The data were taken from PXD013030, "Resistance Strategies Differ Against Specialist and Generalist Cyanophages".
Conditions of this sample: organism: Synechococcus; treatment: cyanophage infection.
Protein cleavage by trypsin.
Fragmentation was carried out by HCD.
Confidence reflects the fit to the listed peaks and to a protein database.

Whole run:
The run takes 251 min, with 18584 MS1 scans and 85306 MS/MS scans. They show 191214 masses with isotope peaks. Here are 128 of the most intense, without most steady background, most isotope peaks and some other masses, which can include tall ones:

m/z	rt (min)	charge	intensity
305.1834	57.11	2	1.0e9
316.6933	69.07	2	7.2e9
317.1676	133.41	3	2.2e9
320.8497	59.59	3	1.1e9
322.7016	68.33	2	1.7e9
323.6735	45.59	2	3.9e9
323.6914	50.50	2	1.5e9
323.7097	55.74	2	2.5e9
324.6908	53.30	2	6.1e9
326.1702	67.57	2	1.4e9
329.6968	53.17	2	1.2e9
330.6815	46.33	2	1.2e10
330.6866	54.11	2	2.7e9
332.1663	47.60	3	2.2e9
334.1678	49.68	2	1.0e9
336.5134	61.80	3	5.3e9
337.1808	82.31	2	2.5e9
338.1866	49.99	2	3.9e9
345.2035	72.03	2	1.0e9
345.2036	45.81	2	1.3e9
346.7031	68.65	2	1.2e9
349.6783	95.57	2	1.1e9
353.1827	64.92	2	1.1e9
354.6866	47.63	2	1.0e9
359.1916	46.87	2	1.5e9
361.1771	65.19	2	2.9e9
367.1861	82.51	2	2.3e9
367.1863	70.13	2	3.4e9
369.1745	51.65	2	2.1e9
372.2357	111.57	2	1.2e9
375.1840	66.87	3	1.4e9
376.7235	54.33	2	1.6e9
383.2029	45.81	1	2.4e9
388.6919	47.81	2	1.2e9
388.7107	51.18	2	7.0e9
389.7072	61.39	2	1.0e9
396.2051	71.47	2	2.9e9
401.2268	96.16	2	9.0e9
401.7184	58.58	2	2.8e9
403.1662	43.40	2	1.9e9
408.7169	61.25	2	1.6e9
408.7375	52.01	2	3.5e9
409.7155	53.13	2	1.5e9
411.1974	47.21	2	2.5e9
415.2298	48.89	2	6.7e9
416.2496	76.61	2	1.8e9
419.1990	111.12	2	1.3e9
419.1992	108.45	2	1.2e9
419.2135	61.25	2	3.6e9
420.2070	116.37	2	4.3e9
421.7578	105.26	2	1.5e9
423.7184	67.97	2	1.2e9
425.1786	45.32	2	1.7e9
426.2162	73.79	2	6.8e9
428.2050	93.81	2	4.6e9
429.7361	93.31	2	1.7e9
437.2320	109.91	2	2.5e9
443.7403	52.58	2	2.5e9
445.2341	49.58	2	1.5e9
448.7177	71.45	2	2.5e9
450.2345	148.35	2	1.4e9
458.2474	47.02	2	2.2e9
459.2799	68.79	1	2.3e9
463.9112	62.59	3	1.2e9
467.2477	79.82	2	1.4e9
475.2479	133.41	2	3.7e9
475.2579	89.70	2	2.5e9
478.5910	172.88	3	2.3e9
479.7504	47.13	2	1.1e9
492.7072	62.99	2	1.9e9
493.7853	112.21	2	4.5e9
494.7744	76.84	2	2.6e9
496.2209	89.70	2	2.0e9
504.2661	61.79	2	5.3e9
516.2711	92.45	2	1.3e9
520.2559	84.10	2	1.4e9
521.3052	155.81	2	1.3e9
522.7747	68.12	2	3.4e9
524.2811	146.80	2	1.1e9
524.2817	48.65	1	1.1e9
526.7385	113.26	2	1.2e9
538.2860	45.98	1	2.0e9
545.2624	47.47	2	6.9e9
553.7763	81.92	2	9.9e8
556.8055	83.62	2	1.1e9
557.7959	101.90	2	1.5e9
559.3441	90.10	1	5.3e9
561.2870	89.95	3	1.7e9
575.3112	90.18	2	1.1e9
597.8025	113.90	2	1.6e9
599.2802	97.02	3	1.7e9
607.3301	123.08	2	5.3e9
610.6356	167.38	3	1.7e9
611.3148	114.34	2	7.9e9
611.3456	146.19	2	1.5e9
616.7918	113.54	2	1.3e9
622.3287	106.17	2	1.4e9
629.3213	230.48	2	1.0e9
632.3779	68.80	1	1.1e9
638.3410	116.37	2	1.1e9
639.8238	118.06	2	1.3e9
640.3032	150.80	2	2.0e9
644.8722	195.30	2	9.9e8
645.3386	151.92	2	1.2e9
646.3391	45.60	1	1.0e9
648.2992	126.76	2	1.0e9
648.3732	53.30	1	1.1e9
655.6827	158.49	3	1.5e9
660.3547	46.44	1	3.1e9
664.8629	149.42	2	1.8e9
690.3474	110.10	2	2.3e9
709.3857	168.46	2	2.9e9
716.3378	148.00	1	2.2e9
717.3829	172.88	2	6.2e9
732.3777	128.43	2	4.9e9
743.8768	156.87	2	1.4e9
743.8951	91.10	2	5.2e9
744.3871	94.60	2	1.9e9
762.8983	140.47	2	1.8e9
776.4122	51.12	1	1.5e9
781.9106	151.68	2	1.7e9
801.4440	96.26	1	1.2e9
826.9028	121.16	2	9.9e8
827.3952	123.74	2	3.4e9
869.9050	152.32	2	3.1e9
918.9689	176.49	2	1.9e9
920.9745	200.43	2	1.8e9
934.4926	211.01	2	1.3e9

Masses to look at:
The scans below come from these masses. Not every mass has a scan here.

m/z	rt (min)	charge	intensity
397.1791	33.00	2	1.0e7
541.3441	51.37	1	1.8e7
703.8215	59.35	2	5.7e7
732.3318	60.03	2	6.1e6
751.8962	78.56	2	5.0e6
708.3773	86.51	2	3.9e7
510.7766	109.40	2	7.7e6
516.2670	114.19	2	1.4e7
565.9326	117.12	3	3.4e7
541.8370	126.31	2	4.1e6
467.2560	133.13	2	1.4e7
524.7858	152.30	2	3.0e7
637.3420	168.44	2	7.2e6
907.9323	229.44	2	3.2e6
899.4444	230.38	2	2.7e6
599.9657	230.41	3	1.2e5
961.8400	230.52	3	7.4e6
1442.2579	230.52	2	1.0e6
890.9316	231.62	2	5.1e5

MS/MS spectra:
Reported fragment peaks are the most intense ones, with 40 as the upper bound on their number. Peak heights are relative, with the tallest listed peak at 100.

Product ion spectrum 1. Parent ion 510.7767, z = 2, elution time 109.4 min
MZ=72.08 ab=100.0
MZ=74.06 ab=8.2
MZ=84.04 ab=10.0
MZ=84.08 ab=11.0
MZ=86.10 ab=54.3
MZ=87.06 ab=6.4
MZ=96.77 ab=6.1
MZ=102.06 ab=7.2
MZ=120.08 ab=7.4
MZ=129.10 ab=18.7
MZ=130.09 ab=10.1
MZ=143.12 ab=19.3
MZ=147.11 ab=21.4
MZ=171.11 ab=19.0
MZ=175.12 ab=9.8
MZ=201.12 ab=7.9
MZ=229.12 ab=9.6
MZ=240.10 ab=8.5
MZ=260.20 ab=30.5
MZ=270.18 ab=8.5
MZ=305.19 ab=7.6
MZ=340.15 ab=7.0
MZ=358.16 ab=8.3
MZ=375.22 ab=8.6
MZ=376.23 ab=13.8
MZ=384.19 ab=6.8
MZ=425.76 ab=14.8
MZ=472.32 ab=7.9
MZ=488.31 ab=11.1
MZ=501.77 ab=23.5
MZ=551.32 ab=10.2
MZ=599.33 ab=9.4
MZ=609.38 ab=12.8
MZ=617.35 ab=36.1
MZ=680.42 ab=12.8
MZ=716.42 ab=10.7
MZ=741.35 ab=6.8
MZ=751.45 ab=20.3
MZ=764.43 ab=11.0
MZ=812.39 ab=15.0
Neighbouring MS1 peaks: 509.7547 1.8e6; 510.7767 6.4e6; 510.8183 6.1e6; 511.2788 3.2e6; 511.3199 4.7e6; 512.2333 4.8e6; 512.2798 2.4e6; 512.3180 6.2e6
What each peak is: 72.08 is V immonium, 84.04 is Q-NH3 immonium, 84.08 is K-NH3 immonium, 86.10 is L/I immonium, 129.10 is y1-H2O, 130.09 is y1-NH3, 143.12 is int. VA-CO, 147.11 is y1, 171.11 is int. VA, 240.10 is b2-NH3, 260.20 is y2, 501.77 is prec-H2O++, 551.32 is y5, 764.43 is y8
Candidate: QQGGVAGYLK, probability 0.90

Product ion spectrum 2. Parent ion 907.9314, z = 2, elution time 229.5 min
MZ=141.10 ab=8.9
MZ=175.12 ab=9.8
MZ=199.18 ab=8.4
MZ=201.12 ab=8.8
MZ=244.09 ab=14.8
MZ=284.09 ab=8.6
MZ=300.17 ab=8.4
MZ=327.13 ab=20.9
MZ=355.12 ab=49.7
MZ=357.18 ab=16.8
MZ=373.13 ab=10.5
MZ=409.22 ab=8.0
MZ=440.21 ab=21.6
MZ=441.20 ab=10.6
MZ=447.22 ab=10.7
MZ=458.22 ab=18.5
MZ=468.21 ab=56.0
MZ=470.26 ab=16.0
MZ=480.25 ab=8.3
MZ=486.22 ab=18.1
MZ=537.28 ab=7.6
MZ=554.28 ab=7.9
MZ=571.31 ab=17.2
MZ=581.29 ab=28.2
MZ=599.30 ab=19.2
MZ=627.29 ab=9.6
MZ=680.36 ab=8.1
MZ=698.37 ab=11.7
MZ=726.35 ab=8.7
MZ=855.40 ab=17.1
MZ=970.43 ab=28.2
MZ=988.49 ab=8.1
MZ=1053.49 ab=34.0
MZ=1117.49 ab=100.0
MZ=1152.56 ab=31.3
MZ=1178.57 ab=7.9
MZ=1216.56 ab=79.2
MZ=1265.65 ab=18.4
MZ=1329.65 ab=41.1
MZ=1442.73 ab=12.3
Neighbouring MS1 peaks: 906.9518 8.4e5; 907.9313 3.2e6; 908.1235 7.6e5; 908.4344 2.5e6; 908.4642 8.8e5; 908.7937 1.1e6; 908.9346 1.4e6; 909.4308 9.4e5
What each peak is: 175.12 is y1, 244.09 is int. N[Deamidated]GA, 284.09 is b3-H2O, 355.12 is b4-H2O, 357.18 is int. N[Deamidated]GAL, 373.13 is b4, 458.22 is a5, 468.21 is b5-H2O, 480.25 is y4, 486.22 is b5, 571.31 is a6, 581.29 is b6-H2O, 599.30 is b6, 627.29 is y5, 680.36 is b7-H2O, 698.37 is b7, 726.35 is y6, 855.40 is y7, 970.43 is y8, 1053.49 is y9-CH4SO, 1117.49 is y9, 1152.56 is y10-CH4SO, 1216.56 is y10, 1265.65 is y11-CH4SO, 1329.65 is y11, 1442.73 is y12
Candidate: EN[Deamidated]GALLVFDEVM[Oxidation]TGFR, probability 0.80 or something else, probability 0.20

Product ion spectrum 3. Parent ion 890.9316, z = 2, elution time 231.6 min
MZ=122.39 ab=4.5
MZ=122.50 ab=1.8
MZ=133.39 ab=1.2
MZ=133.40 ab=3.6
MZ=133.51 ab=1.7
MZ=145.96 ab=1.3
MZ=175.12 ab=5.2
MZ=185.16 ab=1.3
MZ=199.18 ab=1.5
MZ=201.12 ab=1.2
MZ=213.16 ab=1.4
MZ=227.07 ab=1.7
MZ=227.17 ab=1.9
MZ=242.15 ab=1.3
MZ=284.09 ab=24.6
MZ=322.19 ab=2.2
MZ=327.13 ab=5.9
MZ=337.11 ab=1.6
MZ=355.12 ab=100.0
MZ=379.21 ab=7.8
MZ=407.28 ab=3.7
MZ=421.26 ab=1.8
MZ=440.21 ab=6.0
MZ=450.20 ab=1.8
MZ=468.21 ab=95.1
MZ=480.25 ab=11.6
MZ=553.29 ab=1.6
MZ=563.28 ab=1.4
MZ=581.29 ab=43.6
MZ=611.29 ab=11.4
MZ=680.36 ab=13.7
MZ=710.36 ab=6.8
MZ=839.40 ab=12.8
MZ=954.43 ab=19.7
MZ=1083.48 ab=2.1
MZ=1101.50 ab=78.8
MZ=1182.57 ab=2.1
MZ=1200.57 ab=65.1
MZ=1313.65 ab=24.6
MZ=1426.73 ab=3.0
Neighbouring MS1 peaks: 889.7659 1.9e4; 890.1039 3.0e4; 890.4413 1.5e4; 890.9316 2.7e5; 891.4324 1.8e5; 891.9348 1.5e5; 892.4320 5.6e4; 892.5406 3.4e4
What each peak is: 175.12 is y1, 185.16 is int. LV-CO, 199.18 is int. LL-CO, 213.16 is int. LV, 227.07 is b2, 227.17 is int. LL, 242.15 is int. GAL, 284.09 is b3, 322.19 is y2, 327.13 is a4, 337.11 is b4-H2O, 355.12 is b4, 379.21 is y3, 440.21 is a5, 450.20 is b5-H2O, 468.21 is b5, 480.25 is y4, 553.29 is a6, 563.28 is b6-H2O, 581.29 is b6, 611.29 is y5, 680.36 is b7, 710.36 is y6, 839.40 is y7, 954.43 is y8, 1083.48 is y9-H2O, 1101.50 is y9, 1200.57 is y10, 1313.65 is y11, 1426.73 is y12
Candidate: EN[Ammonia-loss]GALLVFDEVMTGFR, probability 0.70 or something else, probability 0.30

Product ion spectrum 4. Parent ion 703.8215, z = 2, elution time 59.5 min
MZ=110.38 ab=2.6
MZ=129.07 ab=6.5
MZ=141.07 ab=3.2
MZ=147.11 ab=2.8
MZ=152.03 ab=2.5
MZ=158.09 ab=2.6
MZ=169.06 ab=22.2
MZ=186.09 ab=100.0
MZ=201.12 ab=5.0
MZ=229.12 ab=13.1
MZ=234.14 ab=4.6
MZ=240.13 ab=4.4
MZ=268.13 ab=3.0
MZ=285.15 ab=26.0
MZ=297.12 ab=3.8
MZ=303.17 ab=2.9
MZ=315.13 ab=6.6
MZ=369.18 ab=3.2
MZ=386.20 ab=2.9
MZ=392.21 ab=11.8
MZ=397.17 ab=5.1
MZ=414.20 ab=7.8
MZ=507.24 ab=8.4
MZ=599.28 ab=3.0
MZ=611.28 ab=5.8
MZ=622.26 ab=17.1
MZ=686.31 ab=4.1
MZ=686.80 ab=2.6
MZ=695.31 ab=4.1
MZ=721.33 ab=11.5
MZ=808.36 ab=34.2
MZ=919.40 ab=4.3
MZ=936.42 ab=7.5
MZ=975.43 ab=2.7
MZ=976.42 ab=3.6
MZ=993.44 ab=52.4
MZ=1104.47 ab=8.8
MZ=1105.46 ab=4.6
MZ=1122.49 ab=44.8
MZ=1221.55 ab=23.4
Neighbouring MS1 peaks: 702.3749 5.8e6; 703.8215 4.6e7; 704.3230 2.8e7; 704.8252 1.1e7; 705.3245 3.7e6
What each peak is: 147.11 is y1, 158.09 is a2, 169.06 is b2-NH3, 186.09 is b2, 201.12 is int. VE-CO, 229.12 is int. VE, 234.14 is y2, 268.13 is b3-NH3, 285.15 is b3, 297.12 is int. EGQ-H2O, 315.13 is int. EGQ, 386.20 is a4, 392.21 is y4, 397.17 is b4-NH3, 414.20 is b4, 507.24 is y5, 599.28 is b6, 611.28 is y12++, 622.26 is y6, 686.31 is b7, 695.31 is prec-NH3++, 721.33 is y7, 808.36 is y8, 919.40 is y9-NH3, 936.42 is y9, 975.43 is y10-H2O, 976.42 is y10-NH3, 993.44 is y10, 1104.47 is y11-H2O, 1105.46 is y11-NH3, 1122.49 is y11, 1221.55 is y12
Candidate: GQVEGQSVDDGTSK, probability 0.99

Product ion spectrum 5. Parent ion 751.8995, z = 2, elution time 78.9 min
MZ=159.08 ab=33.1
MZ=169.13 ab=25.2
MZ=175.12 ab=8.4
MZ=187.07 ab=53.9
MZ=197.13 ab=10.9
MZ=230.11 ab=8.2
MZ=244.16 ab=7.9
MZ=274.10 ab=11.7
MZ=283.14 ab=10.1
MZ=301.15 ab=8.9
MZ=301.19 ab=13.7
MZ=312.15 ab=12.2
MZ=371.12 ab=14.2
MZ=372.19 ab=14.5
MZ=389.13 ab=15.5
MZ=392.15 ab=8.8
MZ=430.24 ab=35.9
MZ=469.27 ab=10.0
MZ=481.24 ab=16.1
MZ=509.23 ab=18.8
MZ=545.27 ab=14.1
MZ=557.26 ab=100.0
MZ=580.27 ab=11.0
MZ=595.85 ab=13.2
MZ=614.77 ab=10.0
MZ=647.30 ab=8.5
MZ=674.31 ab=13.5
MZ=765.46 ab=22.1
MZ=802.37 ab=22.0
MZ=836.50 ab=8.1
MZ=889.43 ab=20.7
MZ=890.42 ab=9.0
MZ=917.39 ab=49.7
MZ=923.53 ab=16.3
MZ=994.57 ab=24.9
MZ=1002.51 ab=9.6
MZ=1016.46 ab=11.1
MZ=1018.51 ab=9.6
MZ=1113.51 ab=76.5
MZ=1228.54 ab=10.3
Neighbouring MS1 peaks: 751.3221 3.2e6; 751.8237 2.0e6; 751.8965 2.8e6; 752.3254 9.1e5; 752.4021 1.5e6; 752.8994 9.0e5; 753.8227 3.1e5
What each peak is: 301.19 is y3, 392.15 is b5-H2O, 469.27 is y5, 481.24 is a6, 509.23 is b6, 580.27 is b7, 595.85 is y13++, 765.46 is y8, 836.50 is y9, 923.53 is y10, 994.57 is y11
Candidate: [Gln->pyro-Glu]-QGGSPVASAPAKPAPGK, probability 0.90

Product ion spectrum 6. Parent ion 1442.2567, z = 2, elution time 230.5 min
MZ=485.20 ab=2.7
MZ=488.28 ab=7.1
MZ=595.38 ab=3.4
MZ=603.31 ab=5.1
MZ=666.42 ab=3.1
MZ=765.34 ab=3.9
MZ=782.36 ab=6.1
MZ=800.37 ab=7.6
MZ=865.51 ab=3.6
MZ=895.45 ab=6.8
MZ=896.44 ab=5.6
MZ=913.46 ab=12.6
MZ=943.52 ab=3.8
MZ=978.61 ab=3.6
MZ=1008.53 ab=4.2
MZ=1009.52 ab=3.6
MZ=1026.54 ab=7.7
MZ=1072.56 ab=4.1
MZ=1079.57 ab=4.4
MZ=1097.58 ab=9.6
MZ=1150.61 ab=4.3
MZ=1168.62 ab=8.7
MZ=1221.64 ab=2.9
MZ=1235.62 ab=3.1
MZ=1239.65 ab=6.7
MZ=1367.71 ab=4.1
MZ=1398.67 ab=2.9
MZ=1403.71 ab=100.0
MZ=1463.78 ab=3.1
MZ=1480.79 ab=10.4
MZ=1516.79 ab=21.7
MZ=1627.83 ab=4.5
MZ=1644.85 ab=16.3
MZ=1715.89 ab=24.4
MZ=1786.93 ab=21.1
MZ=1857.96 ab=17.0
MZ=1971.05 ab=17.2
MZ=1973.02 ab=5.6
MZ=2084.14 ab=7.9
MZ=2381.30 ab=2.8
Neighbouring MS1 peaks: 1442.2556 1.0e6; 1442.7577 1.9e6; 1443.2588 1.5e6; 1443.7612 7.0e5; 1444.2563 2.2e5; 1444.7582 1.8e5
What each peak is: 485.20 is b5-H2O, 488.28 is y4, 595.38 is int. PSLILA, 603.31 is y5, 782.36 is b8-H2O, 800.37 is b8, 895.45 is b9-H2O, 896.44 is b9-NH3, 913.46 is b9, 1008.53 is b10-H2O, 1009.52 is b10-NH3, 1026.54 is b10, 1072.56 is y9, 1079.57 is b11-H2O, 1097.58 is b11, 1150.61 is b12-H2O, 1168.62 is b12, 1221.64 is b13-H2O, 1235.62 is y10, 1239.65 is b13, 1367.71 is b14, 1403.71 is y12, 1463.78 is b15-NH3, 1480.79 is b15, 1516.79 is y13, 1627.83 is y14-NH3, 1644.85 is y14, 1715.89 is y15, 1786.93 is y16, 1857.96 is y17, 1971.05 is y18, 2084.14 is y19, 2381.30 is y22
Candidate: DATTNPSLILAAAQIPAYQS[Formyl]LIDEALR, probability 0.85 or something else, probability 0.15

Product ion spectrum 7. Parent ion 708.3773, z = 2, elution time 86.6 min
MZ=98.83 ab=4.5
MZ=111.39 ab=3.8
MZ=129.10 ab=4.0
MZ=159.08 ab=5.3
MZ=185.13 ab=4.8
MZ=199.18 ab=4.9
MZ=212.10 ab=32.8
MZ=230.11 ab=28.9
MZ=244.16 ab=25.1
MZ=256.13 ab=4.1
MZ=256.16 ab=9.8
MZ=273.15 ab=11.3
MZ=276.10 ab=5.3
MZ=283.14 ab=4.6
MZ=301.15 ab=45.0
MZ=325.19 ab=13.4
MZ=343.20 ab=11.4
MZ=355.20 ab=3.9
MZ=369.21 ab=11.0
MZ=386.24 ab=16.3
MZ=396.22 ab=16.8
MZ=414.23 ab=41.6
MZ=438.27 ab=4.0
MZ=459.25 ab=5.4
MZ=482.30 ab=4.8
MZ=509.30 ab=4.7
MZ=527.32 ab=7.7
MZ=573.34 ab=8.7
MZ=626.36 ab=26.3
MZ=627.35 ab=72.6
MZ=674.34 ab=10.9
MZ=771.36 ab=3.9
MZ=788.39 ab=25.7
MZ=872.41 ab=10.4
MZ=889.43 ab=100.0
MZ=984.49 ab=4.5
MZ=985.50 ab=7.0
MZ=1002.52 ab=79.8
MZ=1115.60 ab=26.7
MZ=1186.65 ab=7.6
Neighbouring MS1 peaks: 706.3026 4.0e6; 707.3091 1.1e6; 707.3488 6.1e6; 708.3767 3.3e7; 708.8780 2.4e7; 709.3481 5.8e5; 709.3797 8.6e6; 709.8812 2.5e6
What each peak is: 129.10 is y1-H2O, 159.08 is b2, 185.13 is int. AL, 212.10 is b3-H2O, 230.11 is b3, 244.16 is y2, 256.16 is int. AAL, 273.15 is a4, 283.14 is b4-H2O, 301.15 is b4, 343.20 is int. SAAL, 355.20 is y3-NH3, 386.24 is a5, 396.22 is b5-H2O, 414.23 is b5, 459.25 is y4, 509.30 is b6-H2O, 527.32 is b6, 674.34 is y6, 771.36 is y7-NH3, 788.39 is y7, 872.41 is y8-NH3, 889.43 is y8, 985.50 is y9-NH3, 1002.52 is y9, 1115.60 is y10, 1186.65 is y11
Candidate: ASAALITNTNSQPK, probability 0.99

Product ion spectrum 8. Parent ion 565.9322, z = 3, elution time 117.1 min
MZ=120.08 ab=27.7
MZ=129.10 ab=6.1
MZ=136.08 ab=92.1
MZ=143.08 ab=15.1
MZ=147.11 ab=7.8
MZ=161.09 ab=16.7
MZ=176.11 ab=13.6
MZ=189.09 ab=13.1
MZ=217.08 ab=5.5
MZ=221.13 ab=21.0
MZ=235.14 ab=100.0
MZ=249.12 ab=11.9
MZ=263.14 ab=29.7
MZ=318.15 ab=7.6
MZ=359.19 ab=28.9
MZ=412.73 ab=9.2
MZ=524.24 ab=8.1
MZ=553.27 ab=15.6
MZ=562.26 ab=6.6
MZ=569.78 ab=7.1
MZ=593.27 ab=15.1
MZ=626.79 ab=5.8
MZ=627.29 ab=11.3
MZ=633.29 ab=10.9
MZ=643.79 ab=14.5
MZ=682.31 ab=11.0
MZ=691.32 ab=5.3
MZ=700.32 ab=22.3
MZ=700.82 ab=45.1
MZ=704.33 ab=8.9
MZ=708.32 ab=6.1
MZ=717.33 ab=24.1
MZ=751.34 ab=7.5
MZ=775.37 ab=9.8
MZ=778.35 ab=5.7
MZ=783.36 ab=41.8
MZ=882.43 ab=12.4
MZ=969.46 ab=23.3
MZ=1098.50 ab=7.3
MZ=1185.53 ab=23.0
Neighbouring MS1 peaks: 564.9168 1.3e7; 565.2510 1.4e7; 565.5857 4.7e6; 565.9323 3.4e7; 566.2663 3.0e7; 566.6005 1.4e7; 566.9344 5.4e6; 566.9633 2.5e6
What each peak is: 120.08 is F immonium, 129.10 is y1-H2O, 136.08 is Y immonium, 147.11 is y1, 161.09 is int. TS-CO, 189.09 is int. TS, 217.08 is int. SE, 221.13 is int. FT-CO, 235.14 is a2, 249.12 is int. FT, 263.14 is b2, 359.19 is y3, 553.27 is y5, 593.27 is y11++, 643.79 is y12++, 682.31 is y6, 708.32 is y13-H2O++, 717.33 is y13++, 783.36 is y7, 882.43 is y8, 969.46 is y9, 1098.50 is y10, 1185.53 is y11
Candidate: YVFTSESVTEGHPDK, probability 0.99

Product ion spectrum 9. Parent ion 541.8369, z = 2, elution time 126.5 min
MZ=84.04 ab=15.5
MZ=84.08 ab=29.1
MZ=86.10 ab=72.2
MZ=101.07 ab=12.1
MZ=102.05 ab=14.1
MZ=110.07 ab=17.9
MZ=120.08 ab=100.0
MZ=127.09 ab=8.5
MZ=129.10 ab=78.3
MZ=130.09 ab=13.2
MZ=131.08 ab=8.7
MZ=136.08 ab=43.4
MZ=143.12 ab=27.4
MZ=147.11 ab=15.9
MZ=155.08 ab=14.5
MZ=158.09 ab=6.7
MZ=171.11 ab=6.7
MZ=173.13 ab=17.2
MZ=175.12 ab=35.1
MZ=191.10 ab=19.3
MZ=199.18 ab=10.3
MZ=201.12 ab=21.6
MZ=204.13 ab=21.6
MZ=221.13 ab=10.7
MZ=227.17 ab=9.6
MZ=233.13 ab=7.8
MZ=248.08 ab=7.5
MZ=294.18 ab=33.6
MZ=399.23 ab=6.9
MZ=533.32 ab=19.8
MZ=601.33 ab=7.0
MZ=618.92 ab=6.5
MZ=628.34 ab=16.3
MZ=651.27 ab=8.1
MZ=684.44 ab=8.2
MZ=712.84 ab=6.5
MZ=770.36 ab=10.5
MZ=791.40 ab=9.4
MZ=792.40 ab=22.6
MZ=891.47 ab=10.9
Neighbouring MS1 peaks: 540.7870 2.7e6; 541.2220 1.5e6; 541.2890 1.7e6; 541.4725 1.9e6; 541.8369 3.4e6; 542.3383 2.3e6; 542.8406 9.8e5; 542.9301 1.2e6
What each peak is: 84.04 is E-H2O immonium, 86.10 is L/I immonium, 102.05 is E immonium, 158.09 is y1-NH3, 175.12 is y1, 399.23 is b3, 533.32 is prec-NH3++, 684.44 is y6
Candidate: RLEPVSLIR, probability 0.90

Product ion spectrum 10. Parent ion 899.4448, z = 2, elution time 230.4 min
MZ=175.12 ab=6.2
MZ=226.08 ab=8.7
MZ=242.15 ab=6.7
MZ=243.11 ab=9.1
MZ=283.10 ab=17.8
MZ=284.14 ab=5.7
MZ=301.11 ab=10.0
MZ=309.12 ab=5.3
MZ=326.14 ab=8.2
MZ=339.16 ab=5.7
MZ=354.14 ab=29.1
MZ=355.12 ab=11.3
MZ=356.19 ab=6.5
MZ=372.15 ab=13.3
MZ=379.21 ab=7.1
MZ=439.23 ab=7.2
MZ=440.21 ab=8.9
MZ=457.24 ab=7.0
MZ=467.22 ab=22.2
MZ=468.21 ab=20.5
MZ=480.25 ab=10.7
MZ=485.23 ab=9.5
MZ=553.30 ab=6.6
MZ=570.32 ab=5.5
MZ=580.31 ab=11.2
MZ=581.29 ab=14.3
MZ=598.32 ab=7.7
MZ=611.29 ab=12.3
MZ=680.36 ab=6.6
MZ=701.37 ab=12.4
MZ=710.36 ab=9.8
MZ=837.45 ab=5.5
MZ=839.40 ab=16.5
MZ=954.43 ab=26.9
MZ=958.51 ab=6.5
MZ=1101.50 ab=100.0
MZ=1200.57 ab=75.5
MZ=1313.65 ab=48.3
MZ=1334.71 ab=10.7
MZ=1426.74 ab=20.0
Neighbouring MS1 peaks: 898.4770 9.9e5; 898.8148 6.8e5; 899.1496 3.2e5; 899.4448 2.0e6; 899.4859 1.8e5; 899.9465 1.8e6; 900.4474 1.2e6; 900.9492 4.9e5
What each peak is: 175.12 is y1, 226.08 is b2-H2O, 242.15 is int. GAL, 243.11 is int. NGA, 283.10 is b3-H2O, 301.11 is b3, 354.14 is b4-H2O, 355.12 is b4-NH3, 356.19 is int. NGAL, 372.15 is b4, 379.21 is y3, 457.24 is a5, 467.22 is b5-H2O, 468.21 is b5-NH3, 480.25 is y4, 485.23 is b5, 570.32 is a6, 580.31 is b6-H2O, 581.29 is b6-NH3, 598.32 is b6, 611.29 is y5, 680.36 is b7-NH3, 710.36 is y6, 839.40 is y7, 954.43 is y8, 1101.50 is y9, 1200.57 is y10, 1313.65 is y11, 1426.74 is y12
Candidate: ENGALLVFDEVMTGFR, probability 0.99

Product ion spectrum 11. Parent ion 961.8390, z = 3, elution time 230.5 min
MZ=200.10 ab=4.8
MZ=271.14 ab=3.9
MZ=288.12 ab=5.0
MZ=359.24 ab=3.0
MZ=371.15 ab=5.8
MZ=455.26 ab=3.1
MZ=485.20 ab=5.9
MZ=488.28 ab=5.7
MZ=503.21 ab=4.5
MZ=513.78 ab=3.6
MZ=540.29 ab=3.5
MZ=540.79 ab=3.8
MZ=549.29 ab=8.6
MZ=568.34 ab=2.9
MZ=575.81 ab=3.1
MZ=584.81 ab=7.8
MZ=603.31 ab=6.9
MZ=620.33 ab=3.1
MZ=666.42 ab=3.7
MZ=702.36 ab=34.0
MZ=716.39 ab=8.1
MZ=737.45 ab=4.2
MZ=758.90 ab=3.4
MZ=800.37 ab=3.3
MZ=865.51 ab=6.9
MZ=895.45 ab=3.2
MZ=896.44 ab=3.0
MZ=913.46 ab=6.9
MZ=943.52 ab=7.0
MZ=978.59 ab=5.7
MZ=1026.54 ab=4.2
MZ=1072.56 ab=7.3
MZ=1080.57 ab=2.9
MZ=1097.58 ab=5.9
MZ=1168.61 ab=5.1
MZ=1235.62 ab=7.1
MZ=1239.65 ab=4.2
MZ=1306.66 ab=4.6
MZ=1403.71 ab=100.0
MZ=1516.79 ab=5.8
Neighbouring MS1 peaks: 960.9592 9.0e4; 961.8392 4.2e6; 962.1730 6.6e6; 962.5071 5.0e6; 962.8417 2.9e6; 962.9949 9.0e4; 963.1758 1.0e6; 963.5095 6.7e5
Same neutral mass as scan 6, at another charge and at about the same time. The peaks in common include that scan's b12, b13, y4, y5, y9, y10, y12 and y13.
What each peak is: 200.10 is int. AQ, 271.14 is int. AAQ, 288.12 is b3, 359.24 is y3, 371.15 is b4-H2O, 485.20 is b5-H2O, 488.28 is y4, 503.21 is b5, 603.31 is y5, 702.36 is y12++, 716.39 is y6, 758.90 is y13++, 800.37 is b8, 895.45 is b9-H2O, 896.44 is b9-NH3, 913.46 is b9, 1026.54 is b10, 1072.56 is y9, 1097.58 is b11, 1168.61 is b12, 1235.62 is y10, 1239.65 is b13, 1306.66 is y11, 1403.71 is y12, 1516.79 is y13
Candidate: DATTNPSLILAAAQIPAYQS[Formyl]LIDEALR, probability 0.85 or something else, probability 0.15

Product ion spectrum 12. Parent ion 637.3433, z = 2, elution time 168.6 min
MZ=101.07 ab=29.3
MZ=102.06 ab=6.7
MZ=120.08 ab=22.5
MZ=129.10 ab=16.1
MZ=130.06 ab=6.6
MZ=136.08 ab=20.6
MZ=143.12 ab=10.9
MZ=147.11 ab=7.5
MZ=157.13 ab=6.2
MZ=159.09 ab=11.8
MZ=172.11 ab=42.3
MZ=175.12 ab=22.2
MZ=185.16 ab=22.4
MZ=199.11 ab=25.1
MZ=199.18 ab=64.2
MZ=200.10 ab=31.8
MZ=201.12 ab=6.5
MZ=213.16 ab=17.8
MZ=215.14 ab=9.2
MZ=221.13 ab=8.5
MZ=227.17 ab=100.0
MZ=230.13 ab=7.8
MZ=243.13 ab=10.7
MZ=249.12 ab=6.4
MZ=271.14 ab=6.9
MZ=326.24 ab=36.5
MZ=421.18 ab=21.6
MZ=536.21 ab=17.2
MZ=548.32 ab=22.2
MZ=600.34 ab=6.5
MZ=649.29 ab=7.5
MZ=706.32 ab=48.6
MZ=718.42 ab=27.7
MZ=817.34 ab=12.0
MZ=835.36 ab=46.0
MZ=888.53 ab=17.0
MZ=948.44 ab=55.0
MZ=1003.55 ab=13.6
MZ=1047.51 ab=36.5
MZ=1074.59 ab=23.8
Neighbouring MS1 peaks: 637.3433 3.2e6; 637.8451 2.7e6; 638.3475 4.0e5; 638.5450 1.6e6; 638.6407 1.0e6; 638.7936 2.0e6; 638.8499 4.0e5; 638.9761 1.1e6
What each peak is: 102.06 is E immonium, 129.10 is y1-H2O, 147.11 is y1, 185.16 is int. LV-CO, 199.18 is a2, 213.16 is int. LV, 215.14 is int. LE-CO, 227.17 is b2, 243.13 is int. LE, 326.24 is b3, 421.18 is y4, 536.21 is y5, 649.29 is y6, 706.32 is y7, 817.34 is y8-H2O, 835.36 is y8, 948.44 is y9, 1047.51 is y10
Candidate: LLVLEGIDGC[Carbamidomethyl]GK, probability 0.99

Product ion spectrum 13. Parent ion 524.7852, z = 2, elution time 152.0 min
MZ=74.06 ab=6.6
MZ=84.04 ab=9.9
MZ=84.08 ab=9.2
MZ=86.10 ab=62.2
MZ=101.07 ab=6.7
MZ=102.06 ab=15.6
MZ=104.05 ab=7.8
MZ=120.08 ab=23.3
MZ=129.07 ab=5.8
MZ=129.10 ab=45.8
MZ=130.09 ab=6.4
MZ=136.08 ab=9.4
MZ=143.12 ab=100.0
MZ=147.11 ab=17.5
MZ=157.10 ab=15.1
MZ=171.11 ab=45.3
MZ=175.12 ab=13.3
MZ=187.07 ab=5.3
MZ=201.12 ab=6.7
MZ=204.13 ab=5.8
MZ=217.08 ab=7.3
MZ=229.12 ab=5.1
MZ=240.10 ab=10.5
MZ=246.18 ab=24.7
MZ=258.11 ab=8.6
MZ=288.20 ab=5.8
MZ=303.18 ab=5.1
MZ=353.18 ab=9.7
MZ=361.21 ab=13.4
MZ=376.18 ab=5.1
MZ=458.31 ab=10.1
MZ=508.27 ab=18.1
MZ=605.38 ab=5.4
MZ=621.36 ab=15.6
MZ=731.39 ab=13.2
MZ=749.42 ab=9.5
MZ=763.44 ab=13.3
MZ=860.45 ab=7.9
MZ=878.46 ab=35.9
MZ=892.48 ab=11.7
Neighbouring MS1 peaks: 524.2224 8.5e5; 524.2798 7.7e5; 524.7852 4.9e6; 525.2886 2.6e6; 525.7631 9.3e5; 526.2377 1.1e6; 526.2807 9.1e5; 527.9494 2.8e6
What each peak is: 84.04 is E-H2O immonium, 84.08 is K-NH3 immonium, 86.10 is L/I immonium, 101.07 is Q immonium, 102.06 is E immonium, 120.08 is F immonium, 129.10 is y1-H2O, 130.09 is y1-NH3, 143.12 is a2, 147.11 is y1, 171.11 is b2, 201.12 is int. VE-CO, 229.12 is int. VE, 240.10 is int. EQ-H2O, 246.18 is y2, 258.11 is int. EQ, 361.21 is y3, 376.18 is int. LFD, 508.27 is y4, 621.36 is y5, 749.42 is y6, 860.45 is y7-H2O, 878.46 is y7
Candidate: AVEQLFDVK, probability 0.99

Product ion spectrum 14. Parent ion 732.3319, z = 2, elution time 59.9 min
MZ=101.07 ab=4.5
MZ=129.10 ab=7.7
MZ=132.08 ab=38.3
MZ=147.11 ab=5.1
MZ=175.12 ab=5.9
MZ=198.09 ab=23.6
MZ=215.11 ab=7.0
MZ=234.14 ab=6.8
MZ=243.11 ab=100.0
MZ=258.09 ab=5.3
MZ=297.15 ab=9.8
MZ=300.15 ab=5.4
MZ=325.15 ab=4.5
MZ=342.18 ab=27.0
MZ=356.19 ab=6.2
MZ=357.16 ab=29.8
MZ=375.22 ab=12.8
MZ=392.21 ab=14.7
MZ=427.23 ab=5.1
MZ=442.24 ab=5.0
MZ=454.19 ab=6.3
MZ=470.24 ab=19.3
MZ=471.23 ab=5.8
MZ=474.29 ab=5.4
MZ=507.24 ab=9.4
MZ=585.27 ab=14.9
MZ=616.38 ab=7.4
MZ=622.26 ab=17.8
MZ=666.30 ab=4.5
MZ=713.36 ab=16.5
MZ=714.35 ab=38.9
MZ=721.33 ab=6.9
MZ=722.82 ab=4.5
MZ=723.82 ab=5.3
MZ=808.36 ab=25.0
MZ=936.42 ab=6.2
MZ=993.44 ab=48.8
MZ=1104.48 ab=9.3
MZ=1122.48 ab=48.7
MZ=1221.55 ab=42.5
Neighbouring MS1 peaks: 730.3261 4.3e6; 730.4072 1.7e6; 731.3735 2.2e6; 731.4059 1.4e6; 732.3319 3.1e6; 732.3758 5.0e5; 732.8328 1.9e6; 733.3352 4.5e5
Relative to scan 4, the neutral mass is about 57.02 Da heavier. The peaks in common include that scan's y5, y6, y7, y8, y9, y10, y11 and y12. Shifted by that mass: that scan's b2 to 243.11, b3 to 342.18.
What each peak is: 101.07 is Q immonium, 129.10 is y1-H2O, 147.11 is y1, 215.11 is a2, 234.14 is y2, 243.11 is b2, 325.15 is b3-NH3, 342.18 is b3, 392.21 is y4, 454.19 is b4-NH3, 507.24 is y5, 622.26 is y6, 666.30 is y13-H2O++, 721.33 is y7, 723.82 is prec-NH3++, 808.36 is y8, 936.42 is y9, 993.44 is y10, 1104.48 is y11-H2O, 1122.48 is y11, 1221.55 is y12
Candidate: [Carbamidomethyl]-GQVEGQSVDDGTSK, probability 0.60 or something else, probability 0.40

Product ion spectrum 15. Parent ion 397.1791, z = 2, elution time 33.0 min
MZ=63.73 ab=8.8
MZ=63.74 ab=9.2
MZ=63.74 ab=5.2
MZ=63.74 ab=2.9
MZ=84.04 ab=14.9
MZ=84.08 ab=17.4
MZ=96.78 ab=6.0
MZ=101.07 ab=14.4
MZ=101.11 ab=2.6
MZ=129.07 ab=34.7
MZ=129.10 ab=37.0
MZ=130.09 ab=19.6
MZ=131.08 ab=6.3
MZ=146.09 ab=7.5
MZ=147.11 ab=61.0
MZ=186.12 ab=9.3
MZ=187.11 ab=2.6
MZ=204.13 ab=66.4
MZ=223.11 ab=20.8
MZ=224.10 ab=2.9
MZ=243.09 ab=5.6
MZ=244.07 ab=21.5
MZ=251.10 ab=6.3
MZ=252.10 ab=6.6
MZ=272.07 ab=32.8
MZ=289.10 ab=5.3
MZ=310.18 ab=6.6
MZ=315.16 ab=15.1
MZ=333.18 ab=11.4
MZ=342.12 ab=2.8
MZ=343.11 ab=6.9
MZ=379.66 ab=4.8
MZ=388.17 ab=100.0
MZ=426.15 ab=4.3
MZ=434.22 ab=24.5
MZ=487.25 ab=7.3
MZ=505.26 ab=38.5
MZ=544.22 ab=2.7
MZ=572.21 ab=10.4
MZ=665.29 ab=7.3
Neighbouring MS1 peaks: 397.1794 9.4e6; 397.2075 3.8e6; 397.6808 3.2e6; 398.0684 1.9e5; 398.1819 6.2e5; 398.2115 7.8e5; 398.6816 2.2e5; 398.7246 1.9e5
What each peak is: 84.04 is E-H2O immonium, 84.08 is K-NH3 immonium, 101.07 is a1, 101.11 is K immonium, 129.10 is y1-H2O, 130.09 is y1-NH3, 147.11 is y1, 186.12 is y2-H2O, 187.11 is y2-NH3, 204.13 is y2, 272.07 is b2-NH3, 289.10 is b2, 315.16 is y3-H2O, 342.12 is b3-H2O, 343.11 is b3-NH3, 388.17 is prec-H2O++, 434.22 is y4, 487.25 is y5-H2O, 505.26 is y5, 572.21 is b5-H2O, 665.29 is y6
Candidate: QC[Carbamidomethyl]ATEGK, probability 0.99

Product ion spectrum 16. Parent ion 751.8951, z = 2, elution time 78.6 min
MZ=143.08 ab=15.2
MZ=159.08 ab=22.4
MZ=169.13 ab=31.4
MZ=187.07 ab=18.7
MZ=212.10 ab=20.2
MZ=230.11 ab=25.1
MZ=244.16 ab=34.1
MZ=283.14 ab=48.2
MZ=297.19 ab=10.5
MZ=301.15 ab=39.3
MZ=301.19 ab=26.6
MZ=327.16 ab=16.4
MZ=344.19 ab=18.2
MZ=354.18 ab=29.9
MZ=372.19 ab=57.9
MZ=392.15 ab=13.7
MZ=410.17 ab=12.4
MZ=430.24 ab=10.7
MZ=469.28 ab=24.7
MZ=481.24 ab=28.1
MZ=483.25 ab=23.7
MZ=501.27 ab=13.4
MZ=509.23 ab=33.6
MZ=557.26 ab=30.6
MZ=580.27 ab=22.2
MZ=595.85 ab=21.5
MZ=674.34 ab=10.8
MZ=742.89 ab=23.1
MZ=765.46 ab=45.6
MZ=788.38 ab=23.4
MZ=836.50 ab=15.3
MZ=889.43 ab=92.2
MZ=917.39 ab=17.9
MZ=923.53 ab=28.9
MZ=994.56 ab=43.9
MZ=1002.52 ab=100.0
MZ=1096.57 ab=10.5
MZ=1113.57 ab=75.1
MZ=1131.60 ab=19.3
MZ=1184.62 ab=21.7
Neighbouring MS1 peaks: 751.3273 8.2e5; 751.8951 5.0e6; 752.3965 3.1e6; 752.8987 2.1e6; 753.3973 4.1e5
The same precursor as scan 5 and at about the same time. Recurring here: scan 5's b7, y3, y5, y8, y9, y10, y11 and y13++.
What each peak is: 212.10 is int. ASA-H2O, 230.11 is int. ASA, 297.19 is int. PAK, 301.19 is y3, 327.16 is int. ASAP, 392.15 is b5-H2O, 410.17 is b5, 469.28 is y5, 481.24 is a6, 509.23 is b6, 580.27 is b7, 595.85 is y13++, 742.89 is prec-H2O++, 765.46 is y8, 836.50 is y9, 923.53 is y10, 994.56 is y11, 1113.57 is b13-H2O
Candidate: [Gln->pyro-Glu]-QGGSPVASAPAKPAPGK, probability 0.90

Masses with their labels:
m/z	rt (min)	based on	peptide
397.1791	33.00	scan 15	QC[Carbamidomethyl]ATEGK
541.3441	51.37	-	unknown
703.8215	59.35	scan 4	GQVEGQSVDDGTSK
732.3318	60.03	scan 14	[Carbamidomethyl]-GQVEGQSVDDGTSK (uncertain)
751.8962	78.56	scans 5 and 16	[Gln->pyro-Glu]-QGGSPVASAPAKPAPGK
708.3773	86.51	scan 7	ASAALITNTNSQPK
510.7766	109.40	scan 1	QQGGVAGYLK
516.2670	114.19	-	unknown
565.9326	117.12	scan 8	YVFTSESVTEGHPDK
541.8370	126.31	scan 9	RLEPVSLIR
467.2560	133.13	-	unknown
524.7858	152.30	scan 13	AVEQLFDVK
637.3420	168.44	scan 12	LLVLEGIDGC[Carbamidomethyl]GK
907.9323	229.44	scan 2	EN[Deamidated]GALLVFDEVM[Oxidation]TGFR (uncertain)
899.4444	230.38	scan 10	ENGALLVFDEVMTGFR
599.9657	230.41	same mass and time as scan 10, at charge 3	ENGALLVFDEVMTGFR
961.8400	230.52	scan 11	DATTNPSLILAAAQIPAYQS[Formyl]LIDEALR
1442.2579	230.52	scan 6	DATTNPSLILAAAQIPAYQS[Formyl]LIDEALR
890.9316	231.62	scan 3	EN[Ammonia-loss]GALLVFDEVMTGFR (uncertain)